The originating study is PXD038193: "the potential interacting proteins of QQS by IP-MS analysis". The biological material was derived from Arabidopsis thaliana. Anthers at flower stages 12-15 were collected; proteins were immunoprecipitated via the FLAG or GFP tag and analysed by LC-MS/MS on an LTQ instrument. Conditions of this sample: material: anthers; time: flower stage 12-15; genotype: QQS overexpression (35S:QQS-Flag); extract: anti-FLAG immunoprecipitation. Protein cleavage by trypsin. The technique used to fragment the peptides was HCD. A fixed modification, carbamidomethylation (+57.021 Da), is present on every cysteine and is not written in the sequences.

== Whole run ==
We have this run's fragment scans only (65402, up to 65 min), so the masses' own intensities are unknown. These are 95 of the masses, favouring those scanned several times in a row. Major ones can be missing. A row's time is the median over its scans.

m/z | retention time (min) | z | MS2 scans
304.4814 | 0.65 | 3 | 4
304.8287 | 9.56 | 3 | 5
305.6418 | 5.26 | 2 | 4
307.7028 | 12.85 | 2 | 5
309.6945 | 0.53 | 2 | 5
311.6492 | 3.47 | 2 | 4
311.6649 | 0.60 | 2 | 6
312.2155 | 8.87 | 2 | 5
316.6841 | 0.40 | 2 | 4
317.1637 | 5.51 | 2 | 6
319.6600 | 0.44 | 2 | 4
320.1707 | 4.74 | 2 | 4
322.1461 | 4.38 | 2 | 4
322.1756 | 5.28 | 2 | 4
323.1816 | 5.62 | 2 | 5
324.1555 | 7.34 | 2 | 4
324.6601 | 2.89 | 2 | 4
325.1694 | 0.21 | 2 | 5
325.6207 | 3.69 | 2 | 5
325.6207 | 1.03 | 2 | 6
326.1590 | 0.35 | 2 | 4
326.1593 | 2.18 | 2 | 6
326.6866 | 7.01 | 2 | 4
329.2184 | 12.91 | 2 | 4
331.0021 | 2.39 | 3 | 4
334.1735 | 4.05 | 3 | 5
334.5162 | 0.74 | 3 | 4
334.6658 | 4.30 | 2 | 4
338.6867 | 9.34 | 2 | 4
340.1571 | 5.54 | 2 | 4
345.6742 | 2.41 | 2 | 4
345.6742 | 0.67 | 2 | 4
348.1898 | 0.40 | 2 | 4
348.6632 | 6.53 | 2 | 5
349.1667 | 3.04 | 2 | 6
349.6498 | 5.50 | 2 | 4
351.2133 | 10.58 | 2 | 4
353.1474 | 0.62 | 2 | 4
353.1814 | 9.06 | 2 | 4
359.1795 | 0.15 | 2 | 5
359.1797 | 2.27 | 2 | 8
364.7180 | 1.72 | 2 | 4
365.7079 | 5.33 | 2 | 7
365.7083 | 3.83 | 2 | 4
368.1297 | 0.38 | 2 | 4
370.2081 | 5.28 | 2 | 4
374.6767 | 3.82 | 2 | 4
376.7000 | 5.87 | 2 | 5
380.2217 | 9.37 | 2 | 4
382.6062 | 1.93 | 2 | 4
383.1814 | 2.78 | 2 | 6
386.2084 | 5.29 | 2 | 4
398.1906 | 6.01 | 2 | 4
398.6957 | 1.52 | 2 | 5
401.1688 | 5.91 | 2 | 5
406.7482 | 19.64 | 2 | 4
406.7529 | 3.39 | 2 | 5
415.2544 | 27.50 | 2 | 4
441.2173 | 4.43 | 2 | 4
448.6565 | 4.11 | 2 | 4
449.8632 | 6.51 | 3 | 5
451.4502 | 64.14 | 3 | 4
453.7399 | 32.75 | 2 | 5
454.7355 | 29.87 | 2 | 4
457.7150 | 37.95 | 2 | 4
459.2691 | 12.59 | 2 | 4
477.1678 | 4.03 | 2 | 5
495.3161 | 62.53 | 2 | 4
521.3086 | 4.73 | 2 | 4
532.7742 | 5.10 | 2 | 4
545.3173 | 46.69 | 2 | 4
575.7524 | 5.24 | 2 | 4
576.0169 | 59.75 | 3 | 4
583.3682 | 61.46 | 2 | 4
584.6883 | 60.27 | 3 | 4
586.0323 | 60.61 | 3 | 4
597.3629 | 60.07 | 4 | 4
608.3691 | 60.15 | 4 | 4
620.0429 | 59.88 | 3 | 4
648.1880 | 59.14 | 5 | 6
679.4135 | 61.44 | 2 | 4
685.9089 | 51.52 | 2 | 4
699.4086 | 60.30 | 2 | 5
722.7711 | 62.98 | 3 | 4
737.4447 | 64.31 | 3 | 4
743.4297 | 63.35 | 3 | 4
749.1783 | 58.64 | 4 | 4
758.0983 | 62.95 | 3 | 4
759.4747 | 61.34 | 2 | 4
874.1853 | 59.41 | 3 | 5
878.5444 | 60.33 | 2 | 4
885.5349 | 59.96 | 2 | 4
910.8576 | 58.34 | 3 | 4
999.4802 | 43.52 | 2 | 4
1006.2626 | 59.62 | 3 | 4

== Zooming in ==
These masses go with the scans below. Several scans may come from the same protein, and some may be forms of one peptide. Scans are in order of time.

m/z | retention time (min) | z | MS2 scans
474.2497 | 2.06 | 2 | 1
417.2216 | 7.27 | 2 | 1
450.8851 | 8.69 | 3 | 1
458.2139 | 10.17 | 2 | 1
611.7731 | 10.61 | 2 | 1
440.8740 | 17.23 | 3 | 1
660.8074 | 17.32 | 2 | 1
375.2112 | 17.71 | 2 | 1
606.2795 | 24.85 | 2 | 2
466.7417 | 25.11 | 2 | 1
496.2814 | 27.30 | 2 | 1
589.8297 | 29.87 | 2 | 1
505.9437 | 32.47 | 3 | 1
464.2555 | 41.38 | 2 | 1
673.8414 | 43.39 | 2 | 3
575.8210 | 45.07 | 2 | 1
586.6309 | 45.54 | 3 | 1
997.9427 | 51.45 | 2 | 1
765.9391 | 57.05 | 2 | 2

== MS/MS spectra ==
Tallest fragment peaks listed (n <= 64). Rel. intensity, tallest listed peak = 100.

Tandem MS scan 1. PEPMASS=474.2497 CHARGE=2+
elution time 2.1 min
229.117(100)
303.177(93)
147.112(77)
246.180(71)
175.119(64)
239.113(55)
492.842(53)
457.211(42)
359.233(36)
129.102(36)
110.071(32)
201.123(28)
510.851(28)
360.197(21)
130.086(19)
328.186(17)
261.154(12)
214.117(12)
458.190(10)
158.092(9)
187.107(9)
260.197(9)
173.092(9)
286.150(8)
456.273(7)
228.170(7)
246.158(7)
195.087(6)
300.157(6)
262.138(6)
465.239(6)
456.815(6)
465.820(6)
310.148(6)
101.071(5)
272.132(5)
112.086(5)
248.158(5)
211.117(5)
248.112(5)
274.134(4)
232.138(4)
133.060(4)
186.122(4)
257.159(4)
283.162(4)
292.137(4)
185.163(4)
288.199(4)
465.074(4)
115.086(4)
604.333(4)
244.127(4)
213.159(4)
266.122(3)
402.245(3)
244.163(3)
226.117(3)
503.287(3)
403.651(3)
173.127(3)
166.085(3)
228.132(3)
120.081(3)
Marked peaks:
  175.119 y1 +R
  303.177 y2 +Q
  402.245 y3 +V
  503.287 y4 +T
  604.333 y5 +T
  158.092 y1-17
  286.150 y2-17
  101.071 a1
  465.239 prec-18(2+)
  112.086 imm(R-17)
Leading candidate: QSQTTVQR - 98%
Source protein: TOM1-like protein 1 (TOL1, Q9LFL3)

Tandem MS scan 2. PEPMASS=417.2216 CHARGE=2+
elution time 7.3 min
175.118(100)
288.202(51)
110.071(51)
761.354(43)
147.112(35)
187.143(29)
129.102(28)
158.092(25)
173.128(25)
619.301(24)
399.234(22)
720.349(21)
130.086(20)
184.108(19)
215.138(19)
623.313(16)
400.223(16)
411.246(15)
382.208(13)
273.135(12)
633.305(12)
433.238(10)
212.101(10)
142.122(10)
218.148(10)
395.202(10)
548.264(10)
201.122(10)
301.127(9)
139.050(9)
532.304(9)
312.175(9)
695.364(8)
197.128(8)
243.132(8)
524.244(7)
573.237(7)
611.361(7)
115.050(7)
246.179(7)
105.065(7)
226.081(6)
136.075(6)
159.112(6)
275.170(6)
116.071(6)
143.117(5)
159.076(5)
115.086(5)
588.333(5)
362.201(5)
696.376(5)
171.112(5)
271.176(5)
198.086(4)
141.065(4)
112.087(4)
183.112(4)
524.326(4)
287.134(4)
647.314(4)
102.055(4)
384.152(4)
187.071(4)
Marked peaks:
  147.112 y1 +K
  218.148 y2 +A
  275.170 y3 +G
  362.201 y4 +S
  433.238 y5 +A
  548.264 y6 +D
  619.301 y7 +A
  720.349 y8 +T
  215.138 b2 +IT
  129.102 y1-18
  130.086 y1-17
  201.122 y2-17
  197.128 b2-18
  187.143 a2
  287.134 ASGA internal
Leading candidate: ITADASGAK - 99%
Source protein: Heat shock 70 kDa protein 9, mitochondrial (HSP70-9, Q8GUM2) (or a close relative)

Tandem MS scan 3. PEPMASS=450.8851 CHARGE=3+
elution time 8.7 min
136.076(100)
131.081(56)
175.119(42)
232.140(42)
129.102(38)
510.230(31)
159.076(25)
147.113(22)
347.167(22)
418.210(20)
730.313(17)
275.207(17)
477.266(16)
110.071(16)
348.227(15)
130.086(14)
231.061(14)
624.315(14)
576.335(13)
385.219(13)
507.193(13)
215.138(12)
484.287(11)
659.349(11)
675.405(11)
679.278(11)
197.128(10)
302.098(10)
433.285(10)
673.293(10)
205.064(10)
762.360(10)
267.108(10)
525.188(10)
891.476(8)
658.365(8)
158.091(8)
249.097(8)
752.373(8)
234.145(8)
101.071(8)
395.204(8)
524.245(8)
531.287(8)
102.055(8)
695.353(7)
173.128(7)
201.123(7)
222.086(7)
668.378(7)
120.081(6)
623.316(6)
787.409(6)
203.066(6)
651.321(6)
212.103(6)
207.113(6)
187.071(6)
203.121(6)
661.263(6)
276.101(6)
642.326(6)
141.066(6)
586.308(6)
Marked peaks:
  147.113 y1 +K
  275.207 y2 +K
  477.266 y4 +SD
  576.335 y5 +V
  675.405 y6 +V
  891.476 y8 +SE
  159.076 b2 +SA
  129.102 y1-18
  130.086 y1-17
  141.066 b2-18
  131.081 a2
  302.098 ADD internal
  102.055 imm(E)
Leading candidate: SADDASEVVSDKK - 99%
Source protein: Protein disulfide isomerase-like 1-1 (PDIL1-1, Q9XI01)

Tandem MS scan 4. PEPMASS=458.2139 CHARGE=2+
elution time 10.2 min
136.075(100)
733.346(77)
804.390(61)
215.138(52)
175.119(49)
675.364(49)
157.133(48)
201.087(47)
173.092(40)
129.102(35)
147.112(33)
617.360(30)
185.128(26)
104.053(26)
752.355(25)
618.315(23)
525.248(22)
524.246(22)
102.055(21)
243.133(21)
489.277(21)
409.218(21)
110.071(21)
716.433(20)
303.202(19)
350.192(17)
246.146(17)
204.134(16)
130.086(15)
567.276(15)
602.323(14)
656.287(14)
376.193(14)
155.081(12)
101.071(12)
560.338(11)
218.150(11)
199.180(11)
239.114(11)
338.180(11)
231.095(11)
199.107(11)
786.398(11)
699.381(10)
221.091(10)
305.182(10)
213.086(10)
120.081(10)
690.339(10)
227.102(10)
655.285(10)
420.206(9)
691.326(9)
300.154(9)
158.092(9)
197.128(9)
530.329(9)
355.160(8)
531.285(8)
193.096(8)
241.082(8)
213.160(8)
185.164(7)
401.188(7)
Marked peaks:
  147.112 y1 +K
  218.150 y2 +A
  305.182 y3 +S
  420.206 y4 +D
  567.276 y5 +F
  752.355 y7 +GQ
  221.091 b2 +YG
  129.102 y1-18
  130.086 y1-17
  193.096 a2
  101.071 imm(Q)
  120.081 imm(F)
  136.075 imm(Y)
Leading candidate: YGQFDSAK - 99%
Source protein: Transducin/WD40 repeat-like superfamily protein (TWD40-1, F4J0P2)

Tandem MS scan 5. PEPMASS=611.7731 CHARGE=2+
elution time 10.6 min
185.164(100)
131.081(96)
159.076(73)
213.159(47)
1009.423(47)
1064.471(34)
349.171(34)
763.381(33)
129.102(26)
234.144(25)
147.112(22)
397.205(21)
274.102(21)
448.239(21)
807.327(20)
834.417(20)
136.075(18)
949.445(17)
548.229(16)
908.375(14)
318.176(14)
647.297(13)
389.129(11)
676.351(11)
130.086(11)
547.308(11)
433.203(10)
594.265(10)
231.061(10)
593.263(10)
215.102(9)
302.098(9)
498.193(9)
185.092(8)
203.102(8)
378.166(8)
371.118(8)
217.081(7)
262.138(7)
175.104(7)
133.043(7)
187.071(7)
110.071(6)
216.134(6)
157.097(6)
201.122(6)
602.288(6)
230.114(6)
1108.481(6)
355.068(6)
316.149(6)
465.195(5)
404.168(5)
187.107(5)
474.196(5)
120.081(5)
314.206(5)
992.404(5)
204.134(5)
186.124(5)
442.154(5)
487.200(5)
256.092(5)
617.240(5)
Compared with scan 3, this peptide measures about 128.10 Da lighter. Recurring here: scan 3's b2 and y1. Shifted by that mass: scan 3's y4 to 349.171 (y3 here), y5 to 448.239 (y4 here), y6 to 547.308 (y5 here), y8 to 763.381 (y7 here).
Marked peaks:
  147.112 y1 +K
  262.138 y2 +D
  349.171 y3 +S
  448.239 y4 +V
  547.308 y5 +V
  676.351 y6 +E
  763.381 y7 +S
  834.417 y8 +A
  949.445 y9 +D
  1064.471 y10 +D
  159.076 b2 +SA
  274.102 b3 +D
  389.129 b4 +D
  129.102 y1-18
  130.086 y1-17
  256.092 b3-18
  371.118 b4-18
  442.154 b5-18
  131.081 a2
  187.071 AD internal
  187.107 VS internal
  217.081 SE internal
  231.061 DD internal
  302.098 ADD internal
  316.149 SEV internal
Leading candidate: SADDASEVVSDK - 99%
Source protein: Protein disulfide isomerase-like 1-1 (PDIL1-1, Q9XI01)
Looks chimeric with: IVTTCVDDNGK/2 at m/z 611.30, with y2 204.134, b2 213.159, b3 314.206, y3 318.176, y4 433.203, y5 548.229, y6 647.297, y7 807.327, y8 908.375, y9 1009.423

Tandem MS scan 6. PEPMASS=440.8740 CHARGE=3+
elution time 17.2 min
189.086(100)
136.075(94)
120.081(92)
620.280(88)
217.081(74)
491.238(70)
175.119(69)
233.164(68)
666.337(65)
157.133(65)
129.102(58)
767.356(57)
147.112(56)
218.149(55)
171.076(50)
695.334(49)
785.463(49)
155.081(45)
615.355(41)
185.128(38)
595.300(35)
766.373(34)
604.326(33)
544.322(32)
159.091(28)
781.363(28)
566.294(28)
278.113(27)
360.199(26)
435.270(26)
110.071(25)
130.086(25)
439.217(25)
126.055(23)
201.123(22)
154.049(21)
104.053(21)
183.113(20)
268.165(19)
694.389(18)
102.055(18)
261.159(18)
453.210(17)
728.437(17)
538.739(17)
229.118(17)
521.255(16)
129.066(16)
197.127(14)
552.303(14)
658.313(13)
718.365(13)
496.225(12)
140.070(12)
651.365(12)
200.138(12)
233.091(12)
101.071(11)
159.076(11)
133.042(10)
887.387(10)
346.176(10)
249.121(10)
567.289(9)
Marked peaks:
  147.112 y1 +K
  218.149 y2 +A
  521.255 y5 +TSD
  658.313 y6 +H
  496.225 y9(2+) +DFA
  217.081 b2 +SE
  129.102 y1-18
  130.086 y1-17
  200.138 y2-18
  201.123 y2-17
  189.086 a2
  102.055 imm(E)
  110.071 imm(H)
  120.081 imm(F)
Leading candidate: SELDFAHTSDAK - 99%
Source protein: Protein disulfide isomerase-like 1-1 (PDIL1-1, Q9XI01)
Looks chimeric with: TDACFIR/2 at m/z 441.71, with y1 175.119, y3 435.270, y4 595.300, y5 666.337, y6 781.363

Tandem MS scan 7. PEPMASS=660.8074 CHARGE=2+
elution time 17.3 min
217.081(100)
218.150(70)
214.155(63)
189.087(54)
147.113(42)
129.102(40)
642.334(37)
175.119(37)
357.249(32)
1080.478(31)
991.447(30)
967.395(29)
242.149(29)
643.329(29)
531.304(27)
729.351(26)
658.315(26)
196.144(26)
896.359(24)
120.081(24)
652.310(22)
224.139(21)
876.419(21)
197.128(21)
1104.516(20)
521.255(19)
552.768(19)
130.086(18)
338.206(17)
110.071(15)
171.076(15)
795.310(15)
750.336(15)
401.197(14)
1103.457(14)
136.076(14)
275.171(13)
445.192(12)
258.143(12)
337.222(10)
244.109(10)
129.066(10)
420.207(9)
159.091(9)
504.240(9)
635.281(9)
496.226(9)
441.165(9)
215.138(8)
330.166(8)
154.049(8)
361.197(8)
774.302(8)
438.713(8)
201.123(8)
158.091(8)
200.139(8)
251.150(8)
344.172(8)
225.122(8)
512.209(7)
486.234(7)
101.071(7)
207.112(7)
Same neutral mass as scan 6, in a different charge state and at about the same time. Shared peaks include that scan's b2, y1, y2, y5, y6 and y9(2+).
Marked peaks:
  147.113 y1 +K
  218.150 y2 +A
  420.207 y4 +SD
  521.255 y5 +T
  658.315 y6 +H
  729.351 y7 +A
  876.419 y8 +F
  438.713 y8(2+)
  991.447 y9 +D
  496.226 y9(2+)
  552.768 y10(2+) +L
  217.081 b2 +SE
  330.166 b3 +L
  445.192 b4 +D
  1103.457 b10
  129.102 y1-18
  130.086 y1-17
  200.139 y2-18
  201.123 y2-17
  189.087 a2
  110.071 imm(H)
  120.081 imm(F)
Leading candidate: SELDFAHTSDAK - 99%
Source protein: Protein disulfide isomerase-like 1-1 (PDIL1-1, Q9XI01)
Looks chimeric with: QIIATCMNDQK/2 at m/z 661.32, with b2 242.149, y2 275.171, y4 504.240, y5 635.281, y6 795.310, y7 896.359, y8 967.395, y9 1080.478

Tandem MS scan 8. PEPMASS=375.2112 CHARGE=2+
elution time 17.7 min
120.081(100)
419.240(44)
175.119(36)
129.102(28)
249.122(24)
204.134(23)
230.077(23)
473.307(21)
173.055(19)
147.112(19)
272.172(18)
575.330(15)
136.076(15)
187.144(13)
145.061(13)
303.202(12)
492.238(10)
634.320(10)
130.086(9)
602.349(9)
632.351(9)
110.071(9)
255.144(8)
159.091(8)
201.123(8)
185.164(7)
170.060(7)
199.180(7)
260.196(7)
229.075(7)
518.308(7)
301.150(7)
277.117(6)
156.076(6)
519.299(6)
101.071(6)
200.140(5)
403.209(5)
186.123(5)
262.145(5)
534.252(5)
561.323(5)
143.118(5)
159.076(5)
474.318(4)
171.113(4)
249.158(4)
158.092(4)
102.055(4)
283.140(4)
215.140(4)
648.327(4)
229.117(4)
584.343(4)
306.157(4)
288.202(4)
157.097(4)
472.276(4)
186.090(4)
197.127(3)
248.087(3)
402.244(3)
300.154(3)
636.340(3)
Marked peaks:
  147.112 y1 +K
  204.134 y2 +G
  303.202 y3 +V
  473.307 y5 +GL
  602.349 y6 +E
  277.117 b2 +FE
  129.102 y1-18
  130.086 y1-17
  186.123 y2-18
  584.343 y6-18
  249.122 a2
  300.154 EGL internal
  102.055 imm(E)
  120.081 imm(F)
Leading candidate: FEGLVGK - 85%
Source protein: Heat shock 70 kDa protein 9, mitochondrial (HSP70-9, Q8GUM2)

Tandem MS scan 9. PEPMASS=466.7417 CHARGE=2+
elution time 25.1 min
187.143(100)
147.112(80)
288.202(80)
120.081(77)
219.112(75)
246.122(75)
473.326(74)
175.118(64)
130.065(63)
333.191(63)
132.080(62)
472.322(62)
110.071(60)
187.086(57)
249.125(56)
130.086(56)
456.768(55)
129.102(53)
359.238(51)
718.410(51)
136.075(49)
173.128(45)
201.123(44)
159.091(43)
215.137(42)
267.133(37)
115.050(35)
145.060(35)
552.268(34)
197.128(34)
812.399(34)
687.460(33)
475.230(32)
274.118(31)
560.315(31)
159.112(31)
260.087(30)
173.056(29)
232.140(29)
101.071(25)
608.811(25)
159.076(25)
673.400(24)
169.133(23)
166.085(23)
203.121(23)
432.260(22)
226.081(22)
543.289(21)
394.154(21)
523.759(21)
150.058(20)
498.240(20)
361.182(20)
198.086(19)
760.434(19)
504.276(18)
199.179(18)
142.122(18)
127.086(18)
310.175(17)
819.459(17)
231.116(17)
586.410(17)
Marked peaks:
  147.112 y1 +K
  333.191 y2 +W
  432.260 y3 +V
  560.315 y4 +Q
  673.400 y5 +L
  760.434 y6 +S
  173.056 b2 +DG
  260.087 b3 +S
  129.102 y1-18
  130.086 y1-17
  543.289 y4-17
  145.060 a2
  101.071 imm(Q)
  159.091 imm(W)
Leading candidate: DGSLQVWK - 90%
Source protein: Transducin/WD40 repeat-like superfamily protein (TWD40-1, F4J0P2)

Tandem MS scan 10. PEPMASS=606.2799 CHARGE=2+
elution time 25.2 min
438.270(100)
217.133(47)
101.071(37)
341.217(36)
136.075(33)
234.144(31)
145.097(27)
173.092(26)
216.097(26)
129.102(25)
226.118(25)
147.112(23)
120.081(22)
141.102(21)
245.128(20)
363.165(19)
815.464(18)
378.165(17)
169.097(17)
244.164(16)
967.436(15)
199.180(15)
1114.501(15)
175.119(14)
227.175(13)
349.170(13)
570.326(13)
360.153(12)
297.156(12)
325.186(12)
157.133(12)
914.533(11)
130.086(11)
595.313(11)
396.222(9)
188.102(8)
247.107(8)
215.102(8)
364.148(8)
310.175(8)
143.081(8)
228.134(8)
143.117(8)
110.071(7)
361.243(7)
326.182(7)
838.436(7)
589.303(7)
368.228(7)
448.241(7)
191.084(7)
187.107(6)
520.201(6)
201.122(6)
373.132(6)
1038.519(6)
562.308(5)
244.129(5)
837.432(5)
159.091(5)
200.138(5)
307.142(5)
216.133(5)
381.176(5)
Marked peaks:
  147.112 y1 +K
  234.144 y2 +S
  349.170 y3 +D
  448.241 y4 +V
  595.313 y5 +F
  967.436 y8 +DEQ
  1114.501 y9 +F
  245.128 b2 +PF
  360.153 b3 +D
  129.102 y1-18
  130.086 y1-17
  216.133 y2-18
  217.133 a2
  373.132 DEQ internal
  520.201 FDEQ internal
  101.071 imm(Q)
  120.081 imm(F)
Leading candidate: PFDEQFVDSK - 99%
Source protein: Protein disulfide isomerase-like 1-1 (PDIL1-1, Q9XI01)

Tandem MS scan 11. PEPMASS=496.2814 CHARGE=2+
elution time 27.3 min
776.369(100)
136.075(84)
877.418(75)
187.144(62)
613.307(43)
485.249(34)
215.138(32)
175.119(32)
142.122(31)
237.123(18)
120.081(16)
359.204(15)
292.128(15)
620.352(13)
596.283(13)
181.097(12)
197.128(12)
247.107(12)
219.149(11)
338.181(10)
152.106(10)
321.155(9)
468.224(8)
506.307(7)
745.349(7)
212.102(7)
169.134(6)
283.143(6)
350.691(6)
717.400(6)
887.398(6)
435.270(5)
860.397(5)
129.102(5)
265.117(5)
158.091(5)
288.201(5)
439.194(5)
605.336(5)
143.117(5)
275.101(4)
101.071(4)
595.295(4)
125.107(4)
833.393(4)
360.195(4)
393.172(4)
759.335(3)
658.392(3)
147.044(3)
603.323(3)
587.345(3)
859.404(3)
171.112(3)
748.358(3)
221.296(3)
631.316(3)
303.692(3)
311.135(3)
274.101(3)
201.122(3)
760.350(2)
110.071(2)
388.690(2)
Marked peaks:
  175.119 y1 +R
  288.201 y2 +I
  587.345 y5 +EGL
  658.392 y6 +A
  171.112 b2 +VA
  158.091 y1-17
  143.117 a2
  136.075 imm(Y)
Leading candidate: VAYAEGLIR - 50%
Source protein: Transducin/WD40 repeat-like superfamily protein (TWD40-1, F4J0P2), if the peptide is right

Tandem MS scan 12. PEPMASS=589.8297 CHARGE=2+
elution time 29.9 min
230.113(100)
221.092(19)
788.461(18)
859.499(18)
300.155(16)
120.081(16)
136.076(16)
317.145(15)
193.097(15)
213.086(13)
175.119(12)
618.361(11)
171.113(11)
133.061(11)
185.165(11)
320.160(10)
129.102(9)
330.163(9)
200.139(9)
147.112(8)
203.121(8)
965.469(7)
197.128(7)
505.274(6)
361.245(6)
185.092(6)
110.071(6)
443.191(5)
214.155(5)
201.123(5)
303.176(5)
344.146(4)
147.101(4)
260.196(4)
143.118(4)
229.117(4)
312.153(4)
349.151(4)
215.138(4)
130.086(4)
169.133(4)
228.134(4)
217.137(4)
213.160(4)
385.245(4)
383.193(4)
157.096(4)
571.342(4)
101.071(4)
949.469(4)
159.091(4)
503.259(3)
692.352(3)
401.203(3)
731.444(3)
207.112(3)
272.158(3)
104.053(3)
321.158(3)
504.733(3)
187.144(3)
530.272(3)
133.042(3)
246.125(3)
Marked peaks:
  175.119 y1 +R
  303.176 y2 +Q
  505.274 y4 +TT
  618.361 y5 +L
  731.444 y6 +I
  788.461 y7 +G
  859.499 y8 +A
  221.092 b2 +GY
  320.160 b3 +V
  193.097 a2
  228.134 VAG internal
  385.245 GILT internal
  101.071 imm(Q)
  136.076 imm(Y)
Leading candidate: GYVAGILTTQR - 99%
Source protein: Transducin/WD40 repeat-like superfamily protein (TWD40-1, F4J0P2)

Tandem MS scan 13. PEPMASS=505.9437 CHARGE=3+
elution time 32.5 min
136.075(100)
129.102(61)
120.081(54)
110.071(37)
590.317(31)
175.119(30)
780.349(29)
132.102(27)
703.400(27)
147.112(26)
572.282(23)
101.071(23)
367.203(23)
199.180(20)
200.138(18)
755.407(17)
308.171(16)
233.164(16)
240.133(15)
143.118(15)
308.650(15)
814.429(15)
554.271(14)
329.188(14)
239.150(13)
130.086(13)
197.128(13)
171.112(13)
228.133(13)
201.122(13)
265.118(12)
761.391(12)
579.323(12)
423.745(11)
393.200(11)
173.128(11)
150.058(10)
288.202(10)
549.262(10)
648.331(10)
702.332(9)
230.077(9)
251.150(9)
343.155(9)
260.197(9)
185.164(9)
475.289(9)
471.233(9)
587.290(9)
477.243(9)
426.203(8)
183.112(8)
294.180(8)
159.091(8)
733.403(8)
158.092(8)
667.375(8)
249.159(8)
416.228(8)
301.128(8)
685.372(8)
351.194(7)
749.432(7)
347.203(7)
Marked peaks:
  147.112 y1 +K
  260.197 y2 +I
  475.289 y4 +NT
  590.317 y5 +D
  703.400 y6 +L
  416.228 y7(2+) +Q
  171.112 b2 +AV
  308.171 b3 +H
  471.233 b4 +Y
  572.282 b5 +T
  685.372 b6 +L
  129.102 y1-18
  130.086 y1-17
  814.429 y7-17
  554.271 b5-18
  143.118 a2
  101.071 imm(Q)
  110.071 imm(H)
  136.075 imm(Y)
Leading candidate: AVHYTLQLDNTIK - 99%
Source protein: Transducin/WD40 repeat-like superfamily protein (TWD40-1, F4J0P2)

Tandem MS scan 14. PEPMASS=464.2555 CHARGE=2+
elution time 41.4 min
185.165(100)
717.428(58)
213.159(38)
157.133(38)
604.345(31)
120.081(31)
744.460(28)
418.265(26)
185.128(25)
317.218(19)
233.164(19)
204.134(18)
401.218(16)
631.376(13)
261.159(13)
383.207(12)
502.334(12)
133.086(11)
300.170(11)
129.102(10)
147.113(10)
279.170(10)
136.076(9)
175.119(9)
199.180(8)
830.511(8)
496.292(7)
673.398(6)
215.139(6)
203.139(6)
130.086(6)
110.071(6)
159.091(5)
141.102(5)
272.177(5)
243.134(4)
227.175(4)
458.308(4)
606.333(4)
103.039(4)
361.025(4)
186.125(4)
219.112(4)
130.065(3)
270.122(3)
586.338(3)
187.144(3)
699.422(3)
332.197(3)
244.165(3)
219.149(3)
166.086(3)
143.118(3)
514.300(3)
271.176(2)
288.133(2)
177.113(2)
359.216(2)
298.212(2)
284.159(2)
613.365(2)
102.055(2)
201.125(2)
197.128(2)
Marked peaks:
  175.119 y1 +R
  514.300 y4 +EPL
  699.422 y6 +KG
  271.176 y2-17
  496.292 y4-18
  102.055 imm(E)
Leading candidate: NNKGEPLR - 30%
Source protein: hypothetical protein (AT9943_LOCUS13239, A0A7G2ERK4), if the peptide is right

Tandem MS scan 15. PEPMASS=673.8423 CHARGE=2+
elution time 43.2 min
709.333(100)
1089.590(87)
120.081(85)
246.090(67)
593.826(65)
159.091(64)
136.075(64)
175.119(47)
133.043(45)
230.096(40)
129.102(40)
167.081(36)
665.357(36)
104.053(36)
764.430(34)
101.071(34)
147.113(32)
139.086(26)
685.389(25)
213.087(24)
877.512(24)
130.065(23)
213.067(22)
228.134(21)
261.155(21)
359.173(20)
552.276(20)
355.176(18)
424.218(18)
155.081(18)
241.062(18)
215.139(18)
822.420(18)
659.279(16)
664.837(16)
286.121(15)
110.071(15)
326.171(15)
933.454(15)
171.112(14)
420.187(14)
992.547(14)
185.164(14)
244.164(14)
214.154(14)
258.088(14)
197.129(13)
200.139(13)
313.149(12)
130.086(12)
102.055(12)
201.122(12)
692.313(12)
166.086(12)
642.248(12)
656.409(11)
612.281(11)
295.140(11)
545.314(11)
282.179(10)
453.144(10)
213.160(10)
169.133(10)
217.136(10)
Marked peaks:
  175.119 y1 +R
  552.276 y4 +YVD
  665.357 y5 +L
  764.430 y6 +V
  877.512 y7 +I
  992.547 y8 +D
  1089.590 y9 +P
  593.826 y10(2+) +P
  258.088 b2 +CP
  133.043 a1
  230.096 a2
  664.837 prec-18(2+)
  326.171 PDI internal
  136.075 imm(Y)
Leading candidate: CPPDIVLYVDR - 99%
Source protein: Translocase of chloroplast 159, chloroplastic (TOC159, O81283)

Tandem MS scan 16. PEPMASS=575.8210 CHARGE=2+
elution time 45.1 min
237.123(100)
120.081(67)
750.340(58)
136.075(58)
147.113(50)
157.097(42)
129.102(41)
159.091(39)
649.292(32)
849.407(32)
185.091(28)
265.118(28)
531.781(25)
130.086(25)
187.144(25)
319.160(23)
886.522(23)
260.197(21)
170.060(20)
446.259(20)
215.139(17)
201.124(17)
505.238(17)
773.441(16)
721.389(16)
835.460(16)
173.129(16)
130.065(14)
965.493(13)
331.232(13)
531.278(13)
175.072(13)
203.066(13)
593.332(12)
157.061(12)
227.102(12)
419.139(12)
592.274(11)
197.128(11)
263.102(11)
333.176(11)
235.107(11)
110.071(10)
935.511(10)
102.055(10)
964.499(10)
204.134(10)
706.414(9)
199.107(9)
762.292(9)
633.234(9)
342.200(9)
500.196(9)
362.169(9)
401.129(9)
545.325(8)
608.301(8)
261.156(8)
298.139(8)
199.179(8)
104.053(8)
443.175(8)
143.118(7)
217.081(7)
Marked peaks:
  147.113 y1 +K
  204.134 y2 +G
  333.176 y3 +E
  446.259 y4 +I
  545.325 y5 +V
  773.441 y7 +DL
  886.522 y8 +L
  265.118 b2 +TY
  129.102 y1-18
  130.086 y1-17
  237.123 a2
  342.200 LDL internal
  102.055 imm(E)
  136.075 imm(Y)
Leading candidate: TYLDLVIEGK - 99%
Source protein: 26S proteasome non-ATPase regulatory subunit 7 homolog B (RPN8B, Q9C774)
Looks chimeric with: SDDTVDFVVTGSWGDK/3 at m/z 576.60, with b2 203.066, y3 319.160, b4 419.139, y4 505.238, y5 592.274, b6 633.234, y6 649.292, y7 750.340, y8 849.407

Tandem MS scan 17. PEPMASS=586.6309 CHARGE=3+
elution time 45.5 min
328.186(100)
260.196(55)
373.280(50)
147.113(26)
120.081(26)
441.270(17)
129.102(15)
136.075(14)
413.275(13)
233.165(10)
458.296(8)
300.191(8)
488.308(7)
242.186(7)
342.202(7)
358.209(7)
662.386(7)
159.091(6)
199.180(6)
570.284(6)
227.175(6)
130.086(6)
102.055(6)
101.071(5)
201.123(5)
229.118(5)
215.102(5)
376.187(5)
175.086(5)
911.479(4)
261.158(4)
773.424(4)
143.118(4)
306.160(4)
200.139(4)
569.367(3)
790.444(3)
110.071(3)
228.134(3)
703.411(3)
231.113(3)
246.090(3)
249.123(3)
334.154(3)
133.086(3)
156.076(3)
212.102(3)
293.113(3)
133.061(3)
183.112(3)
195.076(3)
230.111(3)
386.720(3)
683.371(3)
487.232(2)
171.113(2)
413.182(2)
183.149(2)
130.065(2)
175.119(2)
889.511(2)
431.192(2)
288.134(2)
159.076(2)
Marked peaks:
  147.113 y1 +K
  260.196 y2 +I
  458.296 y4 +PT
  662.386 y6 +GF
  790.444 y7 +Q
  889.511 y8 +V
  129.102 y1-18
  130.086 y1-17
  242.186 y2-18
  441.270 y4-17
  773.424 y7-17
  386.720 y7-18(2+)
  431.192 b4-18
  102.055 a1
  249.123 a2
  101.071 imm(Q)
  120.081 imm(F)
  136.075 imm(Y)
Leading candidate: EFATQYEVQGFPTIK - 90%
Source protein: Protein disulfide isomerase-like 1-1 (PDIL1-1, Q9XI01)

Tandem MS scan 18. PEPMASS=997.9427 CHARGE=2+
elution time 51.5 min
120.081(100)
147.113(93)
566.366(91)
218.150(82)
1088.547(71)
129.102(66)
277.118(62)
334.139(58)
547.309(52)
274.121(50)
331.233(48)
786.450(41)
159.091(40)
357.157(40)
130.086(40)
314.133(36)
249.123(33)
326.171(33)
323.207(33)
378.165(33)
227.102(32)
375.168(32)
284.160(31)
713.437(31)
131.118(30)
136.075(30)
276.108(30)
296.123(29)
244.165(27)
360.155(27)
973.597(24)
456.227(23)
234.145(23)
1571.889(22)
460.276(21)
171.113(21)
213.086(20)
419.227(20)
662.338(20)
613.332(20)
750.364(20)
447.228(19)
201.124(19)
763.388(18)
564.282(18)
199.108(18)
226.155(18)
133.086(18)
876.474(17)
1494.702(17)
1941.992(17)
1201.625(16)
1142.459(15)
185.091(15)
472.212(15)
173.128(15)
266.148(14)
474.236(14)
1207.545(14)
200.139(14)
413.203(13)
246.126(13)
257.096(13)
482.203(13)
Marked peaks:
  147.113 y1 +K
  234.145 y2 +S
  564.282 y5 +CAV
  750.364 y6 +W
  1207.545 y10
  1494.702 y13 +SSI
  213.086 b2 +DP
  314.133 b3 +T
  129.102 y1-18
  130.086 y1-17
  296.123 b3-18
  482.203 b4-18
  185.091 a2
  159.091 imm(W)
Leading candidate: DPTWSSINDEVWCAVSK with an M+1 precursor - 85%; else DPTWSSIN[Deamidated]DEVWCAVSK - 5%
Deamidation and a 13C precursor both add about 1 Da.
Source protein: tRNA wybutosine-synthesizing protein 2/3/4 (At4g04670, Q8W4K1)

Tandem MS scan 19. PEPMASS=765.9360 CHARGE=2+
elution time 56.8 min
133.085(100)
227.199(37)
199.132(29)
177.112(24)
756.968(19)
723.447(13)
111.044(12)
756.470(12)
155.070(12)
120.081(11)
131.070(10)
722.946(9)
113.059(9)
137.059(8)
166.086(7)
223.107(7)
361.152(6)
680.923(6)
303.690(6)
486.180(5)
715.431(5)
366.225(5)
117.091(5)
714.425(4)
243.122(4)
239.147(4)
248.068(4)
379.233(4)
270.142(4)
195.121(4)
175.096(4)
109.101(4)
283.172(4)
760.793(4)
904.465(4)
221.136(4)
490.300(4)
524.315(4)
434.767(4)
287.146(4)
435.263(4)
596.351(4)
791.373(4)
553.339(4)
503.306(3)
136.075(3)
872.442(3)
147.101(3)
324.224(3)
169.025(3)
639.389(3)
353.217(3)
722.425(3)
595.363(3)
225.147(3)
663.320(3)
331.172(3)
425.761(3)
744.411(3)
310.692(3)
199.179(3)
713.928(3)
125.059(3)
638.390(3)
Marked peaks:
  166.086 y1 +F
  223.107 y2 +G
  248.068 b2 +SC
  361.152 b3 +L
  872.442 b8
  120.081 imm(F)
Leading candidate: SCLVGLLEPLLIGF - 30%
Source protein: Transducin/WD40 repeat-like superfamily protein (TWD40-1, F4J0P2), if the peptide is right

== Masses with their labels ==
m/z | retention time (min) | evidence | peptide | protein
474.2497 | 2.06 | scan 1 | QSQTTVQR | TOL1
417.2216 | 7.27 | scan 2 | ITADASGAK | HSP70-9 (or a close relative)
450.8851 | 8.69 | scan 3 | SADDASEVVSDKK | PDIL1-1
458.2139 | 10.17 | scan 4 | YGQFDSAK | TWD40-1
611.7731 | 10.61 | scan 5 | SADDASEVVSDK | PDIL1-1
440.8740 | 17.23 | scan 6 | SELDFAHTSDAK | PDIL1-1
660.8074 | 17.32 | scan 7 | SELDFAHTSDAK | PDIL1-1
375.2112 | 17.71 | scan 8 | FEGLVGK | HSP70-9
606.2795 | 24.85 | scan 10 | PFDEQFVDSK | PDIL1-1
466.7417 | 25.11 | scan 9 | DGSLQVWK | TWD40-1
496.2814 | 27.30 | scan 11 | VAYAEGLIR (uncertain) | TWD40-1, if the peptide is right
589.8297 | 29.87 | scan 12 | GYVAGILTTQR | TWD40-1
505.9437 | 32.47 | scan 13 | AVHYTLQLDNTIK | TWD40-1
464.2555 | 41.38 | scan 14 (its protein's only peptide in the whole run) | NNKGEPLR (only a guess) | hypothetical protein (A0A7G2ERK4), if the peptide is right (rests on one peptide)
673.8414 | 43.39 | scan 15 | CPPDIVLYVDR | TOC159
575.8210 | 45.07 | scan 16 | TYLDLVIEGK | RPN8B
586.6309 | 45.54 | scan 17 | EFATQYEVQGFPTIK | PDIL1-1
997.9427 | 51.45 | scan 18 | DPTWSSINDEVWCAVSK with an M+1 precursor | At4g04670
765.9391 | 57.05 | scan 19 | SCLVGLLEPLLIGF (only a guess) | TWD40-1, if the peptide is right

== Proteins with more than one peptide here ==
- Scans 2 and 8: 2 peptides of Heat shock 70 kDa protein 9, mitochondrial (HSP70-9, Q8GUM2). These scans cover residues 330-338 and 349-355 of its 682 residues. 1 of the peptides could also come from a close relative.
- Scans 3, 5, 6, 7, 10 and 17: 5 peptides of Protein disulfide isomerase-like 1-1 (PDIL1-1, Q9XI01). These scans cover residues 97-111, 149-161, 188-199 and 218-227 of its 501 residues.
- Scans 4, 9, 12 and 13: 4 peptides of Transducin/WD40 repeat-like superfamily protein (TWD40-1, F4J0P2). These scans cover residues 189-201, 267-274, 722-732 and 929-936 of its 1614 residues. Scans 11 and 19 may belong here too.